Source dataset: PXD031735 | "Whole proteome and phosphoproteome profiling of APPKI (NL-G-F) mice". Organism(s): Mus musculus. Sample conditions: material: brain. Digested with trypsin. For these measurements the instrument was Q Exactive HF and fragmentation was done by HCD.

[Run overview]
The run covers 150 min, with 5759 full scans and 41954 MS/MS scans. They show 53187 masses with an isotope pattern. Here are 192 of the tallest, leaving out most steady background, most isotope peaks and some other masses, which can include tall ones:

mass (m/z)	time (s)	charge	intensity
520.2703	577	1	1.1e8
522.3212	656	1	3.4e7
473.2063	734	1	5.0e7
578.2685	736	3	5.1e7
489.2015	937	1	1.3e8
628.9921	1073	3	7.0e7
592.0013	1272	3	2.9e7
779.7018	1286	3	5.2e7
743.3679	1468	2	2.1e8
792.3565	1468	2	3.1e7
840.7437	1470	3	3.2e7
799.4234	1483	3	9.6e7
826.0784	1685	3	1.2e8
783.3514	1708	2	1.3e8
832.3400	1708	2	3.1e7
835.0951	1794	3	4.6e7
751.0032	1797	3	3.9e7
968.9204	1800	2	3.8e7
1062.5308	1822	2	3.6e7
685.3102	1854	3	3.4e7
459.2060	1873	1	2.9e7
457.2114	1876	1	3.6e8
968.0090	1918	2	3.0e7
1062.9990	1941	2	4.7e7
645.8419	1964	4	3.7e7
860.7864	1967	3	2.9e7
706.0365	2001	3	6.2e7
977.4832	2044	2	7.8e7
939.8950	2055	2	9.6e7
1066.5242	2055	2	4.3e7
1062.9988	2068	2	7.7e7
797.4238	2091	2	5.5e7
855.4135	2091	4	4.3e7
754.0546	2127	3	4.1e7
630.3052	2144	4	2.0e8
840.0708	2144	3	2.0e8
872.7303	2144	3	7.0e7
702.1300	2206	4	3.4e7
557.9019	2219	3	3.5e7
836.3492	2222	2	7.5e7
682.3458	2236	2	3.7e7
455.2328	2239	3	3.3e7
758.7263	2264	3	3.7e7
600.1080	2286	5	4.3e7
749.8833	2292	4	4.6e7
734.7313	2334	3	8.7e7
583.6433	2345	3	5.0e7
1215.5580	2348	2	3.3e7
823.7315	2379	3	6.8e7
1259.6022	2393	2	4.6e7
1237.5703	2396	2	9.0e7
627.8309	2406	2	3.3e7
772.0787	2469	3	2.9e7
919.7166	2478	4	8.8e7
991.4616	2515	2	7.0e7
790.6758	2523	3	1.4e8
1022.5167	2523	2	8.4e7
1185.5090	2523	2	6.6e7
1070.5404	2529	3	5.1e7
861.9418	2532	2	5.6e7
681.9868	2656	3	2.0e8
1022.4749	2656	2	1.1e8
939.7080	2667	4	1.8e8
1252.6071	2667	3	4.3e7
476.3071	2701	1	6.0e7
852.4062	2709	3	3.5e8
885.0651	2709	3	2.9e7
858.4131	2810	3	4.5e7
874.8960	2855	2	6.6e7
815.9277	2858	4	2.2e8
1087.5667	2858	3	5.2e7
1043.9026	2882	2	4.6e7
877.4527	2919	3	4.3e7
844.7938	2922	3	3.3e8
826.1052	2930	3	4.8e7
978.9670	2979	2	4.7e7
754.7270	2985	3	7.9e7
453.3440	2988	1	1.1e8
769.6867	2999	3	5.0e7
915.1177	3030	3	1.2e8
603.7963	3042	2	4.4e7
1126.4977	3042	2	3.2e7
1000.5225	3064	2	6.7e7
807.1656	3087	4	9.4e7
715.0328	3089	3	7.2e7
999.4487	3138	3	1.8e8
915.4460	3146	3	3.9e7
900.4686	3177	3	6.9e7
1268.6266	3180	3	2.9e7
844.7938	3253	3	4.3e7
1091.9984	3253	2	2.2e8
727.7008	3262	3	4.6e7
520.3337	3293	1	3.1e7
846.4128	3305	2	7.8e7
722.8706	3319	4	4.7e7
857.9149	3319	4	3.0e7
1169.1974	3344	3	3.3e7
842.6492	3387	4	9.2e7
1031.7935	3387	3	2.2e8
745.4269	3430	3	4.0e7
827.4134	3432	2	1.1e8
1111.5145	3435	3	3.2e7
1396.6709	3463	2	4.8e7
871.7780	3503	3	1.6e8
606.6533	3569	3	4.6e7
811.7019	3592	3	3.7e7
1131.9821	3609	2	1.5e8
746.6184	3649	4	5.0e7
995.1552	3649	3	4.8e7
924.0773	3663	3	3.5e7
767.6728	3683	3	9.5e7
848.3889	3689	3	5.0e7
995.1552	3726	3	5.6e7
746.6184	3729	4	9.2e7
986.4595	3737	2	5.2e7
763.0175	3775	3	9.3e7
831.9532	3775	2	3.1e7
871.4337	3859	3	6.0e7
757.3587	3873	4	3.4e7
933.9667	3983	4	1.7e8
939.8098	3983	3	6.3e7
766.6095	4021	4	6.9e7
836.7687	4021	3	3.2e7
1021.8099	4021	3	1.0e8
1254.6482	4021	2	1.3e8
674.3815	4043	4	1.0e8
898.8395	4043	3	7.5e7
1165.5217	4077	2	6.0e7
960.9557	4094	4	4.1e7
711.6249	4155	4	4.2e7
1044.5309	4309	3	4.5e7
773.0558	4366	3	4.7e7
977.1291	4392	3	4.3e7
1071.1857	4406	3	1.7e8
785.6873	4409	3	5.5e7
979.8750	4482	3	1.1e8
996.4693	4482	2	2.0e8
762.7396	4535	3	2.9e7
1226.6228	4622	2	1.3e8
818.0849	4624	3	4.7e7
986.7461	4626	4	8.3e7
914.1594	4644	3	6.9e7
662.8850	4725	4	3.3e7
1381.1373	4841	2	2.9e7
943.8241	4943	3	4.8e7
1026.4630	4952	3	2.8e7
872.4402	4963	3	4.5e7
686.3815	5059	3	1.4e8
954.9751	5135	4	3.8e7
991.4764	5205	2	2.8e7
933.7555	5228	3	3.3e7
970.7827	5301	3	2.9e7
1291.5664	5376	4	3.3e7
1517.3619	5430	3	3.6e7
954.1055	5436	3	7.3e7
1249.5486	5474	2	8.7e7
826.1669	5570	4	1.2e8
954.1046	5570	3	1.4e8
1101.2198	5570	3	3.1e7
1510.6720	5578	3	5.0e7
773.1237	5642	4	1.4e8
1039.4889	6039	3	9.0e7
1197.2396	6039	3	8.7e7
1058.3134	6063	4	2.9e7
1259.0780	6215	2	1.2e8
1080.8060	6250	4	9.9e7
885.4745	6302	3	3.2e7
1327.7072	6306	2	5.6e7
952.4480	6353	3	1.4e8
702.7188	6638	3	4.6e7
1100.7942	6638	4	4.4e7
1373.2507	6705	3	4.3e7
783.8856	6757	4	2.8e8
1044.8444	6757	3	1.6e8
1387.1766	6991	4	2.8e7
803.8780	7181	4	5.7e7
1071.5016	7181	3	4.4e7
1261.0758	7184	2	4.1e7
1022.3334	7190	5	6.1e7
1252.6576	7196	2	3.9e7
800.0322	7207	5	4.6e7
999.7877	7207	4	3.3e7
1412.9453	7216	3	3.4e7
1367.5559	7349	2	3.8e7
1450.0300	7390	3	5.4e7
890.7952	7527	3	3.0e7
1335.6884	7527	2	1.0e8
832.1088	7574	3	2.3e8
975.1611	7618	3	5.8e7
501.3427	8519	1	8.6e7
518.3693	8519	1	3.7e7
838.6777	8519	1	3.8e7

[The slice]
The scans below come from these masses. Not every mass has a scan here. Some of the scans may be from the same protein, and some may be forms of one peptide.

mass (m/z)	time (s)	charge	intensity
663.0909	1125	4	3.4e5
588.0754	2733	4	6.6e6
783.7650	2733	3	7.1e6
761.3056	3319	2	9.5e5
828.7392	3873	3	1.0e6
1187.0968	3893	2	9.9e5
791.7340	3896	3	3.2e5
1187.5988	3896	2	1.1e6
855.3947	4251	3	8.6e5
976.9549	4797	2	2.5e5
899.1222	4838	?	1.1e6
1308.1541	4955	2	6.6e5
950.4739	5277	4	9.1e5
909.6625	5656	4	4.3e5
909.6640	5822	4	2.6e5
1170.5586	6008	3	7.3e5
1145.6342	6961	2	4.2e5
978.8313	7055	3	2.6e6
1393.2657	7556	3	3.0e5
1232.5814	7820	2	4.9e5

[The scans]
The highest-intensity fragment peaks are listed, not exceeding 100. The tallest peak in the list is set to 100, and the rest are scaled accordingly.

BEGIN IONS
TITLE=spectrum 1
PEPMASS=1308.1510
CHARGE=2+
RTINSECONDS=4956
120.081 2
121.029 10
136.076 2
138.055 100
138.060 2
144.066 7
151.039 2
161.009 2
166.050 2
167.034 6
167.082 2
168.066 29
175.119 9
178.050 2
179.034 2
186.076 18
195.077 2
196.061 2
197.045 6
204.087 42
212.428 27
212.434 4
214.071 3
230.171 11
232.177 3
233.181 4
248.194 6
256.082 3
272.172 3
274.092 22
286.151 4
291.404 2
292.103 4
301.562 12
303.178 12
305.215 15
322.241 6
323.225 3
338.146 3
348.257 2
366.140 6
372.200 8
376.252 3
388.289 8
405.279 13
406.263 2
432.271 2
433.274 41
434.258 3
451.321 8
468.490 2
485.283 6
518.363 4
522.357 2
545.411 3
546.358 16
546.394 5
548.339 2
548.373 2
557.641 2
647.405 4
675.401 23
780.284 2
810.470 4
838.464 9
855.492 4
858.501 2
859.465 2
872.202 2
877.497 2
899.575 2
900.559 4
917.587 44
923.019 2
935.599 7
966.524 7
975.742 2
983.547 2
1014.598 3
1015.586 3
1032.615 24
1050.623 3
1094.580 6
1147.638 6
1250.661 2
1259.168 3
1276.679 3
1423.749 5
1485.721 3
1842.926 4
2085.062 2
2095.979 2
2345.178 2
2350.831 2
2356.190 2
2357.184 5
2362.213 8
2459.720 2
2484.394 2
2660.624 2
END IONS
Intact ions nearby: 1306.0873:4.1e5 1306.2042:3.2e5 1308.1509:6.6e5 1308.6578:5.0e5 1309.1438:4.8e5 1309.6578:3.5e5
Best match: (tmtpro)-QLEYQQFEDDK(tmtpro)LS(ph)QR
Certainty: 99%
Alternative assignments: none found
Annotated peaks: 120.08 -> imm(F) | 136.08 -> imm(Y) | 175.12 -> y(1)+ | 286.15 -> y(2)-NH3+ | 303.18 -> y(2)+ | 305.22 -> whole tag | 372.20 -> y(3)-H3PO4+ | 405.28 -> a(1)+ | 433.27 -> b(1)+ | 485.28 -> y(4)-H3PO4+ | 518.36 -> a(2)+ | 546.36 -> b(2)+ | 647.41 -> a(3)+ | 675.40 -> b(3)+ | 810.47 -> a(4)+ | 838.46 -> b(4)+ | 917.59 -> y(5)-H3PO4+ | 966.52 -> b(5)+ | 1032.62 -> y(6)-H3PO4+ | 1094.58 -> b(6)+ | 1147.64 -> y(7)-H3PO4+ | 1259.17 -> precursor-H3PO4++ | 1276.68 -> y(8)-H3PO4+ | 1423.75 -> y(9)-H3PO4+ | 1485.72 -> b(9)+ | 1842.93 -> y(12)-H3PO4+ | 2085.06 -> y(14)-H3PO4+

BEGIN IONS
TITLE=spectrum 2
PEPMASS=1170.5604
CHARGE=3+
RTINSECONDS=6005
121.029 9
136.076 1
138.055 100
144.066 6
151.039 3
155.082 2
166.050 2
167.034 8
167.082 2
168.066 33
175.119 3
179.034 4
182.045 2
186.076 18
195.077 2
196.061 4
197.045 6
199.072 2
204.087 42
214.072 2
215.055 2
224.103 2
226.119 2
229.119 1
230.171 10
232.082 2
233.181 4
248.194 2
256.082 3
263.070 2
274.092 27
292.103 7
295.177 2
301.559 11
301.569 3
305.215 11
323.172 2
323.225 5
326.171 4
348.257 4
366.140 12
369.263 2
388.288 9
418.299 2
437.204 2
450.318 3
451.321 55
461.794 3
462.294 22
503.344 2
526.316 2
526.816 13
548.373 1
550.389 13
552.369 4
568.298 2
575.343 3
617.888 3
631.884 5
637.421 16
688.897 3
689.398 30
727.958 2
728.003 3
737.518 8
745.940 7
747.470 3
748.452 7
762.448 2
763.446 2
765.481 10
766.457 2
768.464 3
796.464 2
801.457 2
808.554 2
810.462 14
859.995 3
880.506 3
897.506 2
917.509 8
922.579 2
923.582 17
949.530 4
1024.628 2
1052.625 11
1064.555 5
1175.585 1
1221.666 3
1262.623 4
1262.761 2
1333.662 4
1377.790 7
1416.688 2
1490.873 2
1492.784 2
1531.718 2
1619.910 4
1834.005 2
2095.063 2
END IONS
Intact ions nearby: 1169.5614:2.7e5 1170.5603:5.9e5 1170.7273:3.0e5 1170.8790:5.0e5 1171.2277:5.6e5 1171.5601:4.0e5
Best match: (tmtpro)-K(tmtpro)ADEPLDLEVDM(ox)AS(ph)EDS(ph)DQSVK(tmtpro)
Certainty: 99%
Alternative assignments: none found
Annotated peaks: 305.22 -> whole tag | 326.17 -> internal PLD | 369.26 -> b(1)++ | 451.32 -> y(1)+ | 462.29 -> b(3)++ | 526.82 -> b(4)++ | 550.39 -> y(2)+ | 568.30 -> internal PLDLE | 575.34 -> b(5)++ | 631.88 -> b(6)++ | 637.42 -> y(3)+ | 689.40 -> b(7)++ | 737.52 -> b(1)+ | 745.94 -> b(8)++ | 747.47 -> y(4)-H2O+ | 748.45 -> y(4)-NH3+ | 765.48 -> y(4)+ | 801.46 -> b(9)-H2O++ | 808.55 -> b(2)+ | 810.46 -> b(9)++ | 860.00 -> b(10)++ | 880.51 -> y(5)+ | 917.51 -> b(11)++ | 923.58 -> b(3)+ | 949.53 -> y(6)-H3PO4+ | 1024.63 -> a(4)+ | 1052.63 -> b(4)+ | 1064.56 -> y(7)-H3PO4+ | 1262.76 -> b(6)+ | 1377.79 -> b(7)+ | 1490.87 -> b(8)+ | 1619.91 -> b(9)+ | 1834.01 -> b(11)+

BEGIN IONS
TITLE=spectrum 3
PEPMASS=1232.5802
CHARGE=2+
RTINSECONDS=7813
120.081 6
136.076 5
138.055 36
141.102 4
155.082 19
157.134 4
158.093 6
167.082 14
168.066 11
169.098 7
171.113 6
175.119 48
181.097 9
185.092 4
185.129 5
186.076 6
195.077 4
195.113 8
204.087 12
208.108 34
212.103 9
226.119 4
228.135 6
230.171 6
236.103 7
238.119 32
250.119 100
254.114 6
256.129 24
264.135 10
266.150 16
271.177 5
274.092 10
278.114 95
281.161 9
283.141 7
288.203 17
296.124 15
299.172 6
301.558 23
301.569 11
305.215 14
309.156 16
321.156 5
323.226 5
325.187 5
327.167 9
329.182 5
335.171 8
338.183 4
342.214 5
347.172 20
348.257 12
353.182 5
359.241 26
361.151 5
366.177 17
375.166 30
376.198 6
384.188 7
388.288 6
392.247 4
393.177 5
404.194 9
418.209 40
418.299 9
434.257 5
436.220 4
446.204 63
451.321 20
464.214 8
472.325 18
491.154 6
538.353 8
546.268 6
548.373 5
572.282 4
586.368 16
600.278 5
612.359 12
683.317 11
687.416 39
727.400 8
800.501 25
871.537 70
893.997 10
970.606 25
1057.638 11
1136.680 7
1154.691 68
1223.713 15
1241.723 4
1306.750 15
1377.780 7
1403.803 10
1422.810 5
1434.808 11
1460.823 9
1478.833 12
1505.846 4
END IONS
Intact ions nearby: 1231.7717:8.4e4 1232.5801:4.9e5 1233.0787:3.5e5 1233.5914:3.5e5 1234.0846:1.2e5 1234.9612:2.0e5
Best match: (ac)-SS(ph)PPAPGTAGPTS(ph)PSVALTNLALR
Certainty: 80%
Alternative assignments: (ac)-S(ph)SPPAPGTAGPTS(ph)PSVALTNLALR (10%)
These differ only in where the modification sits.
Annotated peaks for the leading candidate: 158.09 -> y(1)-NH3+ | 175.12 -> y(1)+ | 226.12 -> internal APG | 238.12 -> internal PGT-H2O | 256.13 -> internal PGT | 266.15 -> internal PPA | 271.18 -> y(2)-NH3+ | 288.20 -> y(2)+ | 296.12 -> b(3)-H3PO4+ | 299.17 -> internal NLA | 327.17 -> internal APGT | 329.18 -> internal LTN | 342.21 -> y(3)-NH3+ | 359.24 -> y(3)+ | 384.19 -> internal PGTAG | 393.18 -> b(4)-H3PO4+ | 464.21 -> b(5)-H3PO4+ | 472.33 -> y(4)+ | 491.15 -> b(4)+ | 586.37 -> y(5)+ | 612.36 -> y(12)-H3PO4++ | 687.42 -> y(6)+ | 800.50 -> y(7)+ | 871.54 -> y(8)+ | 970.61 -> y(9)+ | 1057.64 -> y(10)+ | 1136.68 -> y(11)-H2O+ | 1154.69 -> y(11)+ | 1223.71 -> y(12)-H3PO4+ | 1478.83 -> y(15)-H3PO4+

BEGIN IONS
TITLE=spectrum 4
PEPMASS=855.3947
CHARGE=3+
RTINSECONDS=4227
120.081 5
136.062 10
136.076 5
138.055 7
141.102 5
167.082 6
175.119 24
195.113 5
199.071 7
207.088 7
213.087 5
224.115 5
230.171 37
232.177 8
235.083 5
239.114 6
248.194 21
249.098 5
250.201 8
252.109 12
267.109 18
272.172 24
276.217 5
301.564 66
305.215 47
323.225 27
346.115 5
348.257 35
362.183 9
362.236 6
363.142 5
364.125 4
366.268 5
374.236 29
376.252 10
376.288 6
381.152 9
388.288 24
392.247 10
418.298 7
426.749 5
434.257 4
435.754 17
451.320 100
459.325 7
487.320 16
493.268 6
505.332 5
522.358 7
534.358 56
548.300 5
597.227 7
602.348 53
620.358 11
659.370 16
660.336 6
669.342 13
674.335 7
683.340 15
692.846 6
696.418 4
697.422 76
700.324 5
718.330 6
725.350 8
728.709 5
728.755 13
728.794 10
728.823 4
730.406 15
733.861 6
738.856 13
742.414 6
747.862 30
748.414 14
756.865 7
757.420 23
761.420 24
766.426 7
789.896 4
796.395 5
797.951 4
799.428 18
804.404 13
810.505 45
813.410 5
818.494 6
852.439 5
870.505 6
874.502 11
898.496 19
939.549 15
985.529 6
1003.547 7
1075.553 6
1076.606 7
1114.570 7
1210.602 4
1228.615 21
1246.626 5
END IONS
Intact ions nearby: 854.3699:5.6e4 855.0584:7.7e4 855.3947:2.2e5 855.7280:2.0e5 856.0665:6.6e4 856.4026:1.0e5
Best match: (tmtpro)-S(ph)LDGAS(ph)VSENHEIYM(ox)K(tmtpro)
Certainty: 55%
Alternative assignments: (tmtpro)-SLDGAS(ph)VS(ph)ENHEIYM(ox)K(tmtpro) (25%); (tmtpro)-S(ph)LDGASVS(ph)ENHEIYM(ox)K(tmtpro) (20%)
These differ only in where the modification sits.
Annotated peaks for the leading candidate: 136.08 -> imm(Y) | 305.22 -> whole tag | 451.32 -> y(1)+ | 487.32 -> b(2)-H3PO4+ | 493.27 -> y(5)-H2O++ | 534.36 -> y(2)-CH4SO+ | 602.35 -> b(3)-H3PO4+ | 659.37 -> b(4)-H3PO4+ | 683.34 -> y(8)-H2O++ | 697.42 -> y(3)-CH4SO+ | 700.32 -> b(3)+ | 730.41 -> b(5)-H3PO4+ | 761.42 -> y(3)+ | 810.51 -> y(4)-CH4SO+ | 874.50 -> y(4)+ | 939.55 -> y(5)-CH4SO+ | 985.53 -> y(5)-H2O+ | 1003.55 -> y(5)+ | 1076.61 -> y(6)-CH4SO+

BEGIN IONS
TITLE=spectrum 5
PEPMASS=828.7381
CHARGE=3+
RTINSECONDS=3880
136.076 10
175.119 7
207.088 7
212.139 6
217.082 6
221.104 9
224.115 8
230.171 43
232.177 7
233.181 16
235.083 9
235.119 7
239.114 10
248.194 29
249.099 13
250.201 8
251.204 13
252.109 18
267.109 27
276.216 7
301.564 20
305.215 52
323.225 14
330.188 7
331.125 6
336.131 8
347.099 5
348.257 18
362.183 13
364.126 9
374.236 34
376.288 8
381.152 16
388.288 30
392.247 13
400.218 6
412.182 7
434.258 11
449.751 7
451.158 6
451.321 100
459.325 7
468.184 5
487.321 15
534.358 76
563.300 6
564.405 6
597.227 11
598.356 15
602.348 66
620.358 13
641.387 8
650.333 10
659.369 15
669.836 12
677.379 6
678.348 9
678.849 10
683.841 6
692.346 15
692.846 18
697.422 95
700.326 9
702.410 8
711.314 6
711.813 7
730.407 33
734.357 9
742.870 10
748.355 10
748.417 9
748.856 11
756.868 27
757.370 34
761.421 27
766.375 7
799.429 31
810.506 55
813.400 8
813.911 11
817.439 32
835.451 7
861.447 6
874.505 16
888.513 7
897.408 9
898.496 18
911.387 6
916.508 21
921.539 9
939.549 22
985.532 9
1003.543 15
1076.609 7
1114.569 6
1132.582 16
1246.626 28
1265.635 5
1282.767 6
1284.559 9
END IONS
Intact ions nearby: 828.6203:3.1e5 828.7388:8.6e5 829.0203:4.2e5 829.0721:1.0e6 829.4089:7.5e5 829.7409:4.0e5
Best match: (tmtpro)-S(ph)LDGASVSENHEIYM(ox)K(tmtpro)
Certainty: 85%
Alternative assignments: (tmtpro)-SLDGASVS(ph)ENHEIYM(ox)K(tmtpro) (5%); (tmtpro)-SLDGAS(ph)VSENHEIYM(ox)K(tmtpro) (5%)
These differ only in where the modification sits.
Annotated peaks for the leading candidate: 136.08 -> imm(Y) | 305.22 -> whole tag | 331.13 -> internal SEN | 381.15 -> internal ENH | 451.32 -> y(1)+ | 468.18 -> internal SENH | 487.32 -> b(2)-H3PO4+ | 534.36 -> y(2)-CH4SO+ | 598.36 -> y(2)+ | 602.35 -> b(3)-H3PO4+ | 659.37 -> b(4)-H3PO4+ | 683.84 -> y(8)-NH3++ | 692.35 -> y(8)++ | 692.85 -> y(8)++ iso1 | 697.42 -> y(3)-CH4SO+ | 700.33 -> b(3)+ | 730.41 -> b(5)-H3PO4+ | 756.87 -> b(12)-H3PO4++ | 757.37 -> b(12)-H3PO4++ iso1 | 761.42 -> y(3)+ | 810.51 -> y(4)-CH4SO+ | 817.44 -> b(6)-H3PO4+ | 874.51 -> y(4)+ | 897.41 -> b(6)-H2O+ | 916.51 -> b(7)-H3PO4+ | 939.55 -> y(5)-CH4SO+ | 985.53 -> y(5)-H2O+ | 1003.54 -> y(5)+ | 1076.61 -> y(6)-CH4SO+ | 1132.58 -> b(9)-H3PO4+ | 1246.63 -> b(10)-H3PO4+

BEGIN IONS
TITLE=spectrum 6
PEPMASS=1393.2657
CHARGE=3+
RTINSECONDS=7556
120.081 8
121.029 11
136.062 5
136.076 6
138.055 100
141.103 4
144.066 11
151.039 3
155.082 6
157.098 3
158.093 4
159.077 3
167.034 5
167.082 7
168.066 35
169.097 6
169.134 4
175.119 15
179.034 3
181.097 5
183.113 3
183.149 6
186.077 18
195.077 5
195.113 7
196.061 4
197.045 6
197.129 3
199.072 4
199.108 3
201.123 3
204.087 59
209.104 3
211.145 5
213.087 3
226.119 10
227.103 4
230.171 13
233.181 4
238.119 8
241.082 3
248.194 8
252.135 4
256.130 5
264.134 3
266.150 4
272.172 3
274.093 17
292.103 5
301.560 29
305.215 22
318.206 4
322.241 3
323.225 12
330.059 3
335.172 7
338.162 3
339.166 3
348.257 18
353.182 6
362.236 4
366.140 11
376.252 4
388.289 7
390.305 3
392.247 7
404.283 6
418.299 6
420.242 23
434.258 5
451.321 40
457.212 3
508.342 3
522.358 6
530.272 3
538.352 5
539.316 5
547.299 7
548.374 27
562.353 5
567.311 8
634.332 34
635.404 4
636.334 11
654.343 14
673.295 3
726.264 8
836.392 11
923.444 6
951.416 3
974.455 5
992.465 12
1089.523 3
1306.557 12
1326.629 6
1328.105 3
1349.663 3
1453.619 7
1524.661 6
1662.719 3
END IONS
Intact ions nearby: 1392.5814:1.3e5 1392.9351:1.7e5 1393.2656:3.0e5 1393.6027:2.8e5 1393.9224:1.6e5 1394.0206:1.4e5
Best match: (tmtpro)-DFSPGDS(ph)PPGT(ph)PPASPLSSAWHAFPEEDSDSPQFR isolated at M+1
Certainty: 55%
Alternative assignments: (tmtpro)-DFSPGDS(ph)PPGTPPAS(ph)PLSSAWHAFPEEDSDSPQFR isolated at M+1 (15%); (tmtpro)-DFSPGDS(ph)PPGTPPASPLSS(ph)AWHAFPEEDSDSPQFR isolated at M+1 (5%); (tmtpro)-DFSPGDS(ph)PPGTPPASPLS(ph)SAWHAFPEEDSDSPQFR isolated at M+1 (5%)
These differ only in where the modification sits.
Annotated peaks for the leading candidate: 120.08 -> imm(F) | 158.09 -> y(1)-NH3+ | 175.12 -> y(1)+ | 238.12 -> internal PAS-H2O | 252.14 -> internal PPG | 256.13 -> internal PAS | 266.15 -> internal PPA | 305.22 -> whole tag | 353.18 -> internal PPAS | 392.25 -> a(1)+ | 420.24 -> b(1)+ | 530.27 -> y(4)-NH3+ | 539.32 -> a(2)+ | 547.30 -> y(4)+ | 567.31 -> b(2)+ | 634.33 -> y(5)+ | 636.33 -> b(3)-H2O+ | 654.34 -> b(3)+ | 836.39 -> y(7)+ | 923.44 -> b(6)+ | 951.42 -> y(8)+ | 992.47 -> b(7)-H3PO4+ | 1089.52 -> b(8)-H3PO4+ | 1306.56 -> y(11)+ | 1328.11 -> y(24)++ | 1453.62 -> y(12)+ | 1524.66 -> y(13)+

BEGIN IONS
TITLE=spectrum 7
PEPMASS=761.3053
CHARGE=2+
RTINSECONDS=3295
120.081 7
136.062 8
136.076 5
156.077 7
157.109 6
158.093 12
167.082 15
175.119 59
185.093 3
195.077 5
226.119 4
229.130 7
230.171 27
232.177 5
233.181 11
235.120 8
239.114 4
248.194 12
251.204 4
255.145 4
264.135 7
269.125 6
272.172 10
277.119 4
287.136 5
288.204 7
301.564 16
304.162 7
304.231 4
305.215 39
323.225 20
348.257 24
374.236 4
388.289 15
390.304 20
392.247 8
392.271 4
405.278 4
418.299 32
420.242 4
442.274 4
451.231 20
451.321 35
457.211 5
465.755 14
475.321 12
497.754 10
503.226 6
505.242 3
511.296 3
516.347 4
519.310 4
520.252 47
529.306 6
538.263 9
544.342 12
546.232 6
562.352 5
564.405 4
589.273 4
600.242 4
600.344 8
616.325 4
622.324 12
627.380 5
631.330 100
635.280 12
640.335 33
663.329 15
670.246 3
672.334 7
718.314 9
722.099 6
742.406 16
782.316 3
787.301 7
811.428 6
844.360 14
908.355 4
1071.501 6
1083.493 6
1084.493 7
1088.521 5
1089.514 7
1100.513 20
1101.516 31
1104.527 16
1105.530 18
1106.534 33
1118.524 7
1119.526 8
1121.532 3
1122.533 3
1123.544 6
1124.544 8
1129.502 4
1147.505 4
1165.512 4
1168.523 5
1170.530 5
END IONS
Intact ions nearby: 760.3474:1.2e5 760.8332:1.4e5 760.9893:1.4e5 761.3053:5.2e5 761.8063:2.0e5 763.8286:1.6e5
Best match: (tmtpro)-LGS(ph)M(ox)DS(ph)FER
Certainty: 99%
Alternative assignments: none found
Annotated peaks: 120.08 -> imm(F) | 157.11 -> y(1)-H2O+ | 158.09 -> y(1)-NH3+ | 175.12 -> y(1)+ | 287.14 -> y(2)-NH3+ | 304.16 -> y(2)+ | 305.22 -> whole tag | 390.30 -> a(1)+ | 418.30 -> b(1)+ | 451.23 -> y(3)+ | 475.32 -> b(2)+ | 520.25 -> y(4)-H3PO4+ | 544.34 -> b(3)-H3PO4+ | 635.28 -> y(5)-H3PO4+ | 782.32 -> y(6)-H3PO4+

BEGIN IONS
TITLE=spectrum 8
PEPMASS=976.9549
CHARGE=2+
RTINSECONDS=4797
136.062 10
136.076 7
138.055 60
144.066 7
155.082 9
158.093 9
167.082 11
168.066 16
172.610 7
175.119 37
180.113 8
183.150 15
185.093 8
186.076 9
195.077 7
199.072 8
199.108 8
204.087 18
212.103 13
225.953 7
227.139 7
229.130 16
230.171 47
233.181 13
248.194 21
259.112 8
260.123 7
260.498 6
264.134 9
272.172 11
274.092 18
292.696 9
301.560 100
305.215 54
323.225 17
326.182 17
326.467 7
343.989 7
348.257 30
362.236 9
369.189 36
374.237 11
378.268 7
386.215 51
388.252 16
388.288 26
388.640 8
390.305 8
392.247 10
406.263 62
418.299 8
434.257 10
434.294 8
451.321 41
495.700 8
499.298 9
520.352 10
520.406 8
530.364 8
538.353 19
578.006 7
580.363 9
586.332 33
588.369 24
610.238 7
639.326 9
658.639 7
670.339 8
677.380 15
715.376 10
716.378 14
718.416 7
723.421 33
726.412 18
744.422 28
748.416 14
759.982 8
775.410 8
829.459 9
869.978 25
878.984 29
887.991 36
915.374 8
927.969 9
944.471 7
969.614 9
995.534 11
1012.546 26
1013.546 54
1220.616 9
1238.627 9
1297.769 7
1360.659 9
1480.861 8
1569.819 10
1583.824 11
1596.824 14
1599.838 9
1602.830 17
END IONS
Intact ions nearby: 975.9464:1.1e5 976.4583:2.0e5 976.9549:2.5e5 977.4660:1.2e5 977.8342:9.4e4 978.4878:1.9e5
Best match: (tmtpro)-TIS(ph)SS(ph)PSIESLPGGR isolated at M+1
Certainty: 60%
Alternative assignments: (tmtpro)-TISS(ph)S(ph)PSIESLPGGR isolated at M+1 (15%); (tmtpro)-TIS(ph)S(ph)SPSIESLPGGR isolated at M+1 (10%)
These differ only in where the modification sits.
Annotated peaks for the leading candidate: 158.09 -> y(1)-NH3+ | 175.12 -> y(1)+ | 305.22 -> whole tag | 369.19 -> y(4)-NH3+ | 378.27 -> a(1)+ | 386.22 -> y(4)+ | 406.26 -> b(1)+ | 499.30 -> y(5)+ | 586.33 -> y(6)+ | 588.37 -> b(3)-H3PO4+ | 715.38 -> y(7)+ | 716.38 -> y(7)+ iso1 | 1012.55 -> y(10)+ | 1013.55 -> y(10)+ iso1

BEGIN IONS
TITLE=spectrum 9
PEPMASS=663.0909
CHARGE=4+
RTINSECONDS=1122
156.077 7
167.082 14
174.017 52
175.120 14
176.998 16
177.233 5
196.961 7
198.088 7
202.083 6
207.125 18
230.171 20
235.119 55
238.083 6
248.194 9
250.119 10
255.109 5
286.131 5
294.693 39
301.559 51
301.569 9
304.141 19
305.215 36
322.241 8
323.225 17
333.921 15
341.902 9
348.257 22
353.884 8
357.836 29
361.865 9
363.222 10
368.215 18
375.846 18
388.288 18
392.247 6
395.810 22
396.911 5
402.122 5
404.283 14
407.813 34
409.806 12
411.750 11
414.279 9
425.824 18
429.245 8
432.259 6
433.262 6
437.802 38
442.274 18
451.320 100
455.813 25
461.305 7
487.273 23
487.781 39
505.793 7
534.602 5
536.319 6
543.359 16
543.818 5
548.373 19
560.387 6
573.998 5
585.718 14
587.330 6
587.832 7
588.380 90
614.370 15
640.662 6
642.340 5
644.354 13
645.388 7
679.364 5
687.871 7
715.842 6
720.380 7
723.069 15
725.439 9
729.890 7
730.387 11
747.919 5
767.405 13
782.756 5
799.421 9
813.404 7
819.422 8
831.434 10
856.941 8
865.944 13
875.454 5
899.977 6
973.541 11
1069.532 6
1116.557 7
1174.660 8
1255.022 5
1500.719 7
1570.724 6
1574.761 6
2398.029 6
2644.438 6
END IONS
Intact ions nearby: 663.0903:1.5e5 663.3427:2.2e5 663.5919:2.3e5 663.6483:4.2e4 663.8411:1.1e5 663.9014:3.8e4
Best match: (tmtpro)-VRPNSDLSNSTGQS(ph)PHHK(tmtpro)
Certainty: 90%
Alternative assignments: (tmtpro)-VRPNSDLSNST(ph)GQSPHHK(tmtpro) (5%)
These differ only in where the modification sits.
Annotated peaks for the leading candidate: 294.69 -> y(2)++ | 305.22 -> whole tag | 363.22 -> y(3)++ | 404.28 -> b(1)+ | 411.75 -> y(4)++ | 451.32 -> y(1)+ | 487.27 -> b(6)++ | 543.36 -> b(2)-NH3+ | 543.82 -> b(7)++ | 560.39 -> b(2)+ | 587.33 -> b(8)++ | 587.83 -> b(8)++ iso1 | 588.38 -> y(2)+ | 644.35 -> b(9)++ | 687.87 -> b(10)++ | 725.44 -> y(3)+ | 973.54 -> b(6)+

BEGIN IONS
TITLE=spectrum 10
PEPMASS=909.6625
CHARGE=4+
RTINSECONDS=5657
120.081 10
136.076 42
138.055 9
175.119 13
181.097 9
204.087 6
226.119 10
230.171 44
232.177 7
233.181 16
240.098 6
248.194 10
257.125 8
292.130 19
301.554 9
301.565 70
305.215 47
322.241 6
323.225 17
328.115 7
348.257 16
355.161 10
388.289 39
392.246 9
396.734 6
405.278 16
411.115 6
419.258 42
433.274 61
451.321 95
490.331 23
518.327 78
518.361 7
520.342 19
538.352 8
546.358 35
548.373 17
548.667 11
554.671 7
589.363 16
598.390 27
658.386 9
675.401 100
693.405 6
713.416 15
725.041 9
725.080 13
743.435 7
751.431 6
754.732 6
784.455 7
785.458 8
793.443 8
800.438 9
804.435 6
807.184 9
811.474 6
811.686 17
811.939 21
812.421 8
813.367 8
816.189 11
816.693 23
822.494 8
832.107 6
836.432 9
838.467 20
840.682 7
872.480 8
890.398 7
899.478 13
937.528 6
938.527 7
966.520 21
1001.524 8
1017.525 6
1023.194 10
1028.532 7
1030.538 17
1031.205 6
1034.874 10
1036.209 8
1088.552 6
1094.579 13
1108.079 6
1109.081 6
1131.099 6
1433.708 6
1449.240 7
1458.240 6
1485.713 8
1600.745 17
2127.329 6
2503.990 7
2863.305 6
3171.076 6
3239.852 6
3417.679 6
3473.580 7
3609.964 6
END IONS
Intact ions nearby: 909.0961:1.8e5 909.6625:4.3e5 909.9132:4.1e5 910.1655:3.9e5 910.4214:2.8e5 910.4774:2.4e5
Best match: (tmtpro)-QLEYQQFEDDK(tmtpro)LS(ph)QRS(ph)S(ph)S(ph)SK(tmtpro)
Certainty: 35%
Alternative assignments: (tmtpro)-QLEYQQFEDDK(tmtpro)LS(ph)QRS(ph)SS(ph)S(ph)K(tmtpro) (25%); (tmtpro)-QLEYQQFEDDK(tmtpro)LS(ph)QRSS(ph)S(ph)S(ph)K(tmtpro) (20%); (tmtpro)-QLEYQQFEDDK(tmtpro)LS(ph)QRS(ph)S(ph)SS(ph)K(tmtpro) (15%)
These differ only in where the modification sits.
Annotated peaks for the leading candidate: 120.08 -> imm(F) | 136.08 -> imm(Y) | 305.22 -> whole tag | 405.28 -> a(1)+ | 433.27 -> b(1)+ | 451.32 -> y(1)+ | 518.36 -> a(2)+ | 520.34 -> y(2)-H2O+ | 538.35 -> y(2)+ | 546.36 -> b(2)+ | 675.40 -> b(3)+ | 838.47 -> b(4)+ | 938.53 -> a(5)+ | 966.52 -> b(5)+ | 1094.58 -> b(6)+ | 1108.08 -> b(13)-H3PO4++ | 1485.71 -> b(9)+ | 1600.75 -> b(10)+

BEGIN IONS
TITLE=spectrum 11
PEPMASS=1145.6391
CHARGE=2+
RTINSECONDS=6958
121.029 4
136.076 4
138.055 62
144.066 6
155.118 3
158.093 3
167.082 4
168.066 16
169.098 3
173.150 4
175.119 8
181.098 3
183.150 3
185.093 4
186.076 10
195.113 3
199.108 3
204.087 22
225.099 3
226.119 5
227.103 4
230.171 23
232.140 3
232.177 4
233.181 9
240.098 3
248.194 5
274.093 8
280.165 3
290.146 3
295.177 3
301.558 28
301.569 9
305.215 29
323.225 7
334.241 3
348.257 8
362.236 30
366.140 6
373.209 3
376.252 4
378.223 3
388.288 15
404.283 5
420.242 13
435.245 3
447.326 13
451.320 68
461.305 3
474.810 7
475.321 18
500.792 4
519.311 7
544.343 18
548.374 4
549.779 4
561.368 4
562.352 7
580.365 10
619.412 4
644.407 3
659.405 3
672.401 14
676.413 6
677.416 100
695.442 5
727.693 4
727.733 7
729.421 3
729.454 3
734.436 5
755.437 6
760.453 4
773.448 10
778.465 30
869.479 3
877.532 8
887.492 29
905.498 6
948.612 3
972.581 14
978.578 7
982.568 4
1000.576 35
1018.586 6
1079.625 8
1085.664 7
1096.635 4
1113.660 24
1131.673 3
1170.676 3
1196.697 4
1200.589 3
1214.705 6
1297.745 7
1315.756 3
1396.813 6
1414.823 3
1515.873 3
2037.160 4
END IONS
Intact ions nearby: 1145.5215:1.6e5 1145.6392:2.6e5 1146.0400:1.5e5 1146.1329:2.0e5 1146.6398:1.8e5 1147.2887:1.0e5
Best match: (tmtpro)-GIS(ph)QTNLITTVTPEK(tmtpro)
Certainty: 60%
Alternative assignments: (tmtpro)-GISQT(ph)NLITTVTPEK(tmtpro) (25%)
These differ only in where the modification sits.
Annotated peaks for the leading candidate: 181.10 -> internal TP-H2O | 199.11 -> internal TP | 227.10 -> internal PE | 305.22 -> whole tag | 334.24 -> a(1)+ | 362.24 -> b(1)+ | 447.33 -> a(2)+ | 451.32 -> y(1)+ | 475.32 -> b(2)+ | 544.34 -> b(3)-H3PO4+ | 562.35 -> y(2)-H2O+ | 580.37 -> y(2)+ | 659.41 -> y(3)-H2O+ | 672.40 -> b(4)-H3PO4+ | 677.42 -> y(3)+ | 760.45 -> y(4)-H2O+ | 773.45 -> b(5)-H3PO4+ | 778.47 -> y(4)+ | 877.53 -> y(5)+ | 887.49 -> b(6)-H3PO4+ | 978.58 -> y(6)+ | 1000.58 -> b(7)-H3PO4+ | 1079.63 -> y(7)+ | 1096.64 -> precursor-H3PO4++ | 1113.66 -> b(8)-H3PO4+ | 1214.71 -> b(9)-H3PO4+ | 1315.76 -> b(10)-H3PO4+ | 1414.82 -> b(11)-H3PO4+ | 1515.87 -> b(12)-H3PO4+

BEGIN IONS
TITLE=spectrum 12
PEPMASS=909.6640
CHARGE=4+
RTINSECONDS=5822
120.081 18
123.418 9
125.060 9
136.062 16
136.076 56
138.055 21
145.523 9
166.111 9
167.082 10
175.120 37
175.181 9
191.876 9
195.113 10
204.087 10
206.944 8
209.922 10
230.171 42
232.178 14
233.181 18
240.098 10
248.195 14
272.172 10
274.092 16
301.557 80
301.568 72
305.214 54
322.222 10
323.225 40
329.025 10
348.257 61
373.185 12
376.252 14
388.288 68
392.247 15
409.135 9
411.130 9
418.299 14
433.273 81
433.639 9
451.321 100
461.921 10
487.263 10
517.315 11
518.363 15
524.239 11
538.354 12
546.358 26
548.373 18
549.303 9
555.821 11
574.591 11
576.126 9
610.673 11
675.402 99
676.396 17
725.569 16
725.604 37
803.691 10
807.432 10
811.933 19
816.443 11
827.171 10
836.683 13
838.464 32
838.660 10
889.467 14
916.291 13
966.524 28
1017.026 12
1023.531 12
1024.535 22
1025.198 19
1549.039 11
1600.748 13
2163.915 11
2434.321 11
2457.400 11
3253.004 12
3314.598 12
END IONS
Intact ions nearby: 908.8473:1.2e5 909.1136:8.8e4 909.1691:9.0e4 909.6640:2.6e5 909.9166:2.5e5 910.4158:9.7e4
Compared with scan 1, this peptide measures about 1020.34 Da heavier. Recurring here: scan 1's b(1)+, b(2)+, b(3)+, b(4)+ and b(5)+.
Best match: (tmtpro)-QLEYQQFEDDK(tmtpro)LS(ph)QRS(ph)S(ph)S(ph)SK(tmtpro)
Certainty: 70%
Alternative assignments: (tmtpro)-QLEYQQFEDDK(tmtpro)LS(ph)QRS(ph)S(ph)SS(ph)K(tmtpro) (5%); (tmtpro)-QLEYQQFEDDK(tmtpro)LS(ph)QRS(ph)SS(ph)S(ph)K(tmtpro) (5%)
These differ only in where the modification sits.
Annotated peaks for the leading candidate: 120.08 -> imm(F) | 136.08 -> imm(Y) | 305.21 -> whole tag | 433.27 -> b(1)+ | 451.32 -> y(1)+ | 518.36 -> a(2)+ | 538.35 -> y(2)+ | 546.36 -> b(2)+ | 675.40 -> b(3)+ | 838.46 -> b(4)+ | 966.52 -> b(5)+ | 1017.03 -> b(11)++ | 1600.75 -> b(10)+

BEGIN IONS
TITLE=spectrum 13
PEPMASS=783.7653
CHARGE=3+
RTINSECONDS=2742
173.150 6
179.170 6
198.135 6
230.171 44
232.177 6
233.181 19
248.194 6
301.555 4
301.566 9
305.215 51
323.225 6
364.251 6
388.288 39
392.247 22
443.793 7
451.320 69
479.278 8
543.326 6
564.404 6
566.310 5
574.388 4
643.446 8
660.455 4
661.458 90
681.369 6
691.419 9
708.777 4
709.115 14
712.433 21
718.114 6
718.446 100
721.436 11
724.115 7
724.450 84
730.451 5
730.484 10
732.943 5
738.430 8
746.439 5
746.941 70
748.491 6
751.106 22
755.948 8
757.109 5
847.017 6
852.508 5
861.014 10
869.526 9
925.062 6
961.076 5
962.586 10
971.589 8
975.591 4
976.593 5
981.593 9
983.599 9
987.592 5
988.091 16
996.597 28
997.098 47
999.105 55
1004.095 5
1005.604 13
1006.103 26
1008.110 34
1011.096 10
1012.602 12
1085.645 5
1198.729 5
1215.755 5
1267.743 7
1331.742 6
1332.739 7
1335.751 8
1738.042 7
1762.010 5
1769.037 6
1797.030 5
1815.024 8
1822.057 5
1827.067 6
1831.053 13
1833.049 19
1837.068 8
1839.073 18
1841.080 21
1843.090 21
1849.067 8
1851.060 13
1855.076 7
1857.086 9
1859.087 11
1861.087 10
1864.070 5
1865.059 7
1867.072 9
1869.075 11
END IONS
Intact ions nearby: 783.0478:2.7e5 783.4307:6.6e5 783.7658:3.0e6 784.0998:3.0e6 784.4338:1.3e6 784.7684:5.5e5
Best match: (tmtpro)-SSSSK(tmtpro)LS(ph)RS(ph)PLK(tmtpro)
Certainty: 99%
Alternative assignments: none found
Annotated peaks: 305.22 -> whole tag | 364.25 -> a(1)+ | 392.25 -> b(1)+ | 443.79 -> y(5)-H3PO4++ | 451.32 -> y(1)+ | 479.28 -> b(2)+ | 543.33 -> b(5)++ | 564.40 -> y(2)+ | 566.31 -> b(3)+ | 643.45 -> y(3)-H2O+ | 661.46 -> y(3)+ | 712.43 -> b(8)-H3PO4++ | 730.48 -> y(4)-H3PO4+ | 751.11 -> precursor-H3PO4+++ | 1085.65 -> b(5)+ | 1198.73 -> b(6)+ | 1267.74 -> b(7)-H3PO4+

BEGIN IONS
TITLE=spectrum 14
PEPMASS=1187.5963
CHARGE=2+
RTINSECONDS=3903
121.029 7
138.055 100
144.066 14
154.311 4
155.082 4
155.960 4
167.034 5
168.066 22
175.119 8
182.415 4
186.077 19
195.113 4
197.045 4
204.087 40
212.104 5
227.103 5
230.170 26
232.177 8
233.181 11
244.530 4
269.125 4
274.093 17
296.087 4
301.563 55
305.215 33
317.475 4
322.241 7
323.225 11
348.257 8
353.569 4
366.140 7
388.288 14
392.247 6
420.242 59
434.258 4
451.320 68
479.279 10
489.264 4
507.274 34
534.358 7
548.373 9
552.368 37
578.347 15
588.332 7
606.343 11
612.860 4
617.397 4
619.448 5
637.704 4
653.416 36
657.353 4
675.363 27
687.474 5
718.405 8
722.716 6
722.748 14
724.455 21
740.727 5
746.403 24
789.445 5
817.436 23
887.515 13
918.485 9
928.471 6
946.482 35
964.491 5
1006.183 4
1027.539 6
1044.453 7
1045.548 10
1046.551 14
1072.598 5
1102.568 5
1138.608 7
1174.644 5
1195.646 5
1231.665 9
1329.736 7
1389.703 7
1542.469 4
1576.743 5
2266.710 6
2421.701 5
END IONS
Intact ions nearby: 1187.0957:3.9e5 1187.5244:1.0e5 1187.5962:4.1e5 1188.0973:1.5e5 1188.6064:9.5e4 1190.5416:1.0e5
Best match: (tmtpro)-DSVS(ph)AAEVGTGQYATTK(tmtpro) isolated at M+1
Certainty: 99%
Alternative assignments: none found
Annotated peaks: 305.22 -> whole tag | 392.25 -> a(1)+ | 420.24 -> b(1)+ | 451.32 -> y(1)+ | 479.28 -> a(2)+ | 489.26 -> b(2)-H2O+ | 507.27 -> b(2)+ | 534.36 -> y(2)-H2O+ | 552.37 -> y(2)+ | 578.35 -> a(3)+ | 588.33 -> b(3)-H2O+ | 606.34 -> b(3)+ | 653.42 -> y(3)+ | 675.36 -> b(4)-H3PO4+ | 724.46 -> y(4)+ | 746.40 -> b(5)-H3PO4+ | 817.44 -> b(6)-H3PO4+ | 887.52 -> y(5)+ | 946.48 -> b(7)-H3PO4+ | 1044.45 -> b(7)+ | 1045.55 -> b(8)-H3PO4+ | 1046.55 -> b(8)-H3PO4+ iso1 | 1072.60 -> y(7)+ | 1102.57 -> b(9)-H3PO4+ | 1329.74 -> y(10)+

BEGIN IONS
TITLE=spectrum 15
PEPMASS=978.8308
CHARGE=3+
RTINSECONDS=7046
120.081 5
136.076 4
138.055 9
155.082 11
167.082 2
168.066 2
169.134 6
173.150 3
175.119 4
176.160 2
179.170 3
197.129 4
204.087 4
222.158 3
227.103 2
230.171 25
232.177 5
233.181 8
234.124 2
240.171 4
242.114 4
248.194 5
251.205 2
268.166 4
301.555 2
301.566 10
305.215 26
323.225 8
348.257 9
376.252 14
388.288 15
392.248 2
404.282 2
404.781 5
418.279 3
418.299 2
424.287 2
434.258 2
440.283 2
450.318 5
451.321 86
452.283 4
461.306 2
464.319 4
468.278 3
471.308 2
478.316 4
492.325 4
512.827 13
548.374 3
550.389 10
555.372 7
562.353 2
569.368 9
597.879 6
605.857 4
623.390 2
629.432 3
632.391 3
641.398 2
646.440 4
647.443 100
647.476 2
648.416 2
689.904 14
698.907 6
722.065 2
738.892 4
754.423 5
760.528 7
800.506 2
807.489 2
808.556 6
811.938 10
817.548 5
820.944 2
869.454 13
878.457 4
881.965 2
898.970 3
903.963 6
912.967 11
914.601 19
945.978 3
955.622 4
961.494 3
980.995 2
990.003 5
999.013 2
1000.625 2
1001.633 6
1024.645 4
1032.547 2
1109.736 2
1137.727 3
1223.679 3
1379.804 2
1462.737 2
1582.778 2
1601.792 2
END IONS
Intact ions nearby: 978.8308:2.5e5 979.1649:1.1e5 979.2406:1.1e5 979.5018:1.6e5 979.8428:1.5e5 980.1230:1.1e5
Best match: (tmtpro)-AK(tmtpro)FS(ph)IGSDEDDS(ph)PGLPVK(tmtpro)
Certainty: 98%
Alternative assignments: none found
Annotated peaks: 120.08 -> imm(F) | 155.08 -> internal PG | 169.13 -> internal PV-CO | 197.13 -> internal PV | 268.17 -> internal PGL | 305.22 -> whole tag | 348.26 -> a(1)+ | 376.25 -> b(1)+ | 404.78 -> b(2)++ | 451.32 -> y(1)+ | 478.32 -> b(3)++ | 512.83 -> b(4)-H3PO4++ | 550.39 -> y(2)+ | 569.37 -> b(5)-H3PO4++ | 597.88 -> b(6)-H3PO4++ | 629.43 -> y(3)-H2O+ | 641.40 -> b(7)-H3PO4++ | 647.44 -> y(3)+ | 698.91 -> b(8)-H3PO4++ | 738.89 -> b(8)-H2O++ | 760.53 -> y(4)+ | 808.56 -> b(2)+ | 817.55 -> y(5)+ | 820.94 -> b(10)-H3PO4++ | 878.46 -> b(11)-H3PO4++ | 914.60 -> y(6)+ | 955.62 -> b(3)+ | 1024.65 -> b(4)-H3PO4+ | 1137.73 -> b(5)-H3PO4+ | 1601.79 -> y(13)-H3PO4+

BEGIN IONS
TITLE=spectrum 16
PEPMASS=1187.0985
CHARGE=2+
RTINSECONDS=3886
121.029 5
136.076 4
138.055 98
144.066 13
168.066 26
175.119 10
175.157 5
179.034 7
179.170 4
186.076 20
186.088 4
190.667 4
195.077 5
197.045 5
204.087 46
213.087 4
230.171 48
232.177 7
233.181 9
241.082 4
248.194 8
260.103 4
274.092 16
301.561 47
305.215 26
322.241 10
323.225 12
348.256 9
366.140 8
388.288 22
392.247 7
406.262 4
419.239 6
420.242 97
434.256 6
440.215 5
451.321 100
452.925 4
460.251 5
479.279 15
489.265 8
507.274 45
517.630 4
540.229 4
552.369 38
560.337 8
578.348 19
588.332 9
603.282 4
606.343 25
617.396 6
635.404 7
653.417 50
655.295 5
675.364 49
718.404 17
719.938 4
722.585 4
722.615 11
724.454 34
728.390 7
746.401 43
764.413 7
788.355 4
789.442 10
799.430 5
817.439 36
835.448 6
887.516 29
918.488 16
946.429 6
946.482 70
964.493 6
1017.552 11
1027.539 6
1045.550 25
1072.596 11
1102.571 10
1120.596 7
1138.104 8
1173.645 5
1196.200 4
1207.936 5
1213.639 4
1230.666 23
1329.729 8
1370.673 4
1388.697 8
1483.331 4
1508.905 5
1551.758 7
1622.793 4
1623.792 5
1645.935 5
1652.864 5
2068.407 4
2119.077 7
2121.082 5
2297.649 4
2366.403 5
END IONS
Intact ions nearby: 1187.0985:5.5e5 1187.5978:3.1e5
Best match: (tmtpro)-DSVS(ph)AAEVGTGQYATTK(tmtpro)
Certainty: 99%
Alternative assignments: none found
Annotated peaks: 136.08 -> imm(Y) | 186.09 -> internal GQ | 305.22 -> whole tag | 392.25 -> a(1)+ | 420.24 -> b(1)+ | 451.32 -> y(1)+ | 479.28 -> a(2)+ | 489.27 -> b(2)-H2O+ | 507.27 -> b(2)+ | 552.37 -> y(2)+ | 578.35 -> a(3)+ | 588.33 -> b(3)-H2O+ | 606.34 -> b(3)+ | 635.40 -> y(3)-H2O+ | 653.42 -> y(3)+ | 675.36 -> b(4)-H3PO4+ | 724.45 -> y(4)+ | 746.40 -> b(5)-H3PO4+ | 817.44 -> b(6)-H3PO4+ | 835.45 -> y(14)-H3PO4++ | 887.52 -> y(5)+ | 946.48 -> b(7)-H3PO4+ | 1045.55 -> b(8)-H3PO4+ | 1072.60 -> y(7)+ | 1102.57 -> b(9)-H3PO4+ | 1138.10 -> precursor-H3PO4++ | 1173.65 -> y(8)+ | 1213.64 -> y(9)-NH3+ | 1230.67 -> y(9)+ | 1329.73 -> y(10)+ | 1388.70 -> b(12)-H3PO4+ | 1551.76 -> b(13)-H3PO4+ | 1622.79 -> b(14)-H3PO4+ | 1623.79 -> b(14)-H3PO4+ iso1

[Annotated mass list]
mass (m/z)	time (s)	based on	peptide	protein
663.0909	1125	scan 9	(tmtpro)-VRPNSDLSNSTGQS(ph)PHHK(tmtpro) (site uncertain)	Mark3
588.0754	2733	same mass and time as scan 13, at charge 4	(tmtpro)-SSSSK(tmtpro)LS(ph)RS(ph)PLK(tmtpro)	Epb41l3
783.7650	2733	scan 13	(tmtpro)-SSSSK(tmtpro)LS(ph)RS(ph)PLK(tmtpro)	Epb41l3
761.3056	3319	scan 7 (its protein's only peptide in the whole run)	(tmtpro)-LGS(ph)M(ox)DS(ph)FER	Tbc1d4 (rests on one peptide)
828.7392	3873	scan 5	(tmtpro)-S(ph)LDGASVSENHEIYM(ox)K(tmtpro) (site uncertain)	Epb41l3
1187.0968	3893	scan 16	(tmtpro)-DSVS(ph)AAEVGTGQYATTK(tmtpro)	Epb41l3
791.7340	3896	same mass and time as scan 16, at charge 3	(tmtpro)-DSVS(ph)AAEVGTGQYATTK(tmtpro)	Epb41l3
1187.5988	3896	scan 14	(tmtpro)-DSVS(ph)AAEVGTGQYATTK(tmtpro) isolated at M+1	Epb41l3
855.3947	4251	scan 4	(tmtpro)-S(ph)LDGAS(ph)VSENHEIYM(ox)K(tmtpro) (site uncertain)	Epb41l3
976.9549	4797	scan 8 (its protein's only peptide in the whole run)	(tmtpro)-TIS(ph)SS(ph)PSIESLPGGR isolated at M+1 (site uncertain)	Tbc1d5 (rests on one peptide)
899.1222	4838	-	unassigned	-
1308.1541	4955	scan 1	(tmtpro)-QLEYQQFEDDK(tmtpro)LS(ph)QR	Epb41l3
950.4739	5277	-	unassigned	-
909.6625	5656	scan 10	(tmtpro)-QLEYQQFEDDK(tmtpro)LS(ph)QRS(ph)S(ph)S(ph)SK(tmtpro) (site uncertain)	Epb41l3
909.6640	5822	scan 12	(tmtpro)-QLEYQQFEDDK(tmtpro)LS(ph)QRS(ph)S(ph)S(ph)SK(tmtpro) (uncertain)	Epb41l3, if the peptide is right
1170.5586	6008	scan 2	(tmtpro)-K(tmtpro)ADEPLDLEVDM(ox)AS(ph)EDS(ph)DQSVK(tmtpro)	Mdm1
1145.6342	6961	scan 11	(tmtpro)-GIS(ph)QTNLITTVTPEK(tmtpro) (site uncertain)	Epb41l3
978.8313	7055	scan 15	(tmtpro)-AK(tmtpro)FS(ph)IGSDEDDS(ph)PGLPVK(tmtpro)	Slc4a3
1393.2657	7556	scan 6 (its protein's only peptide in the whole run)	(tmtpro)-DFSPGDS(ph)PPGT(ph)PPASPLSSAWHAFPEEDSDSPQFR isolated at M+1 (site uncertain)	Tbc1d4 (rests on one peptide)
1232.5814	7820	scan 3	(ac)-SS(ph)PPAPGTAGPTS(ph)PSVALTNLALR (site uncertain)	Srsf11

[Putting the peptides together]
- Scans 1, 4, 5, 10, 11, 13, 14 and 16: 6 peptides of Band 4.1-like protein 3 (Epb41l3, Q9WV92). These scans cover residues 84-110 and 451-498 of its 929 residues. Scan 12 may belong here too.
- Scans 6 and 7: 2 peptides of TBC1 domain family member 4 (Tbc1d4, Q8BYJ6). These scans cover residues 593-601 and 610-644 of its 1307 residues.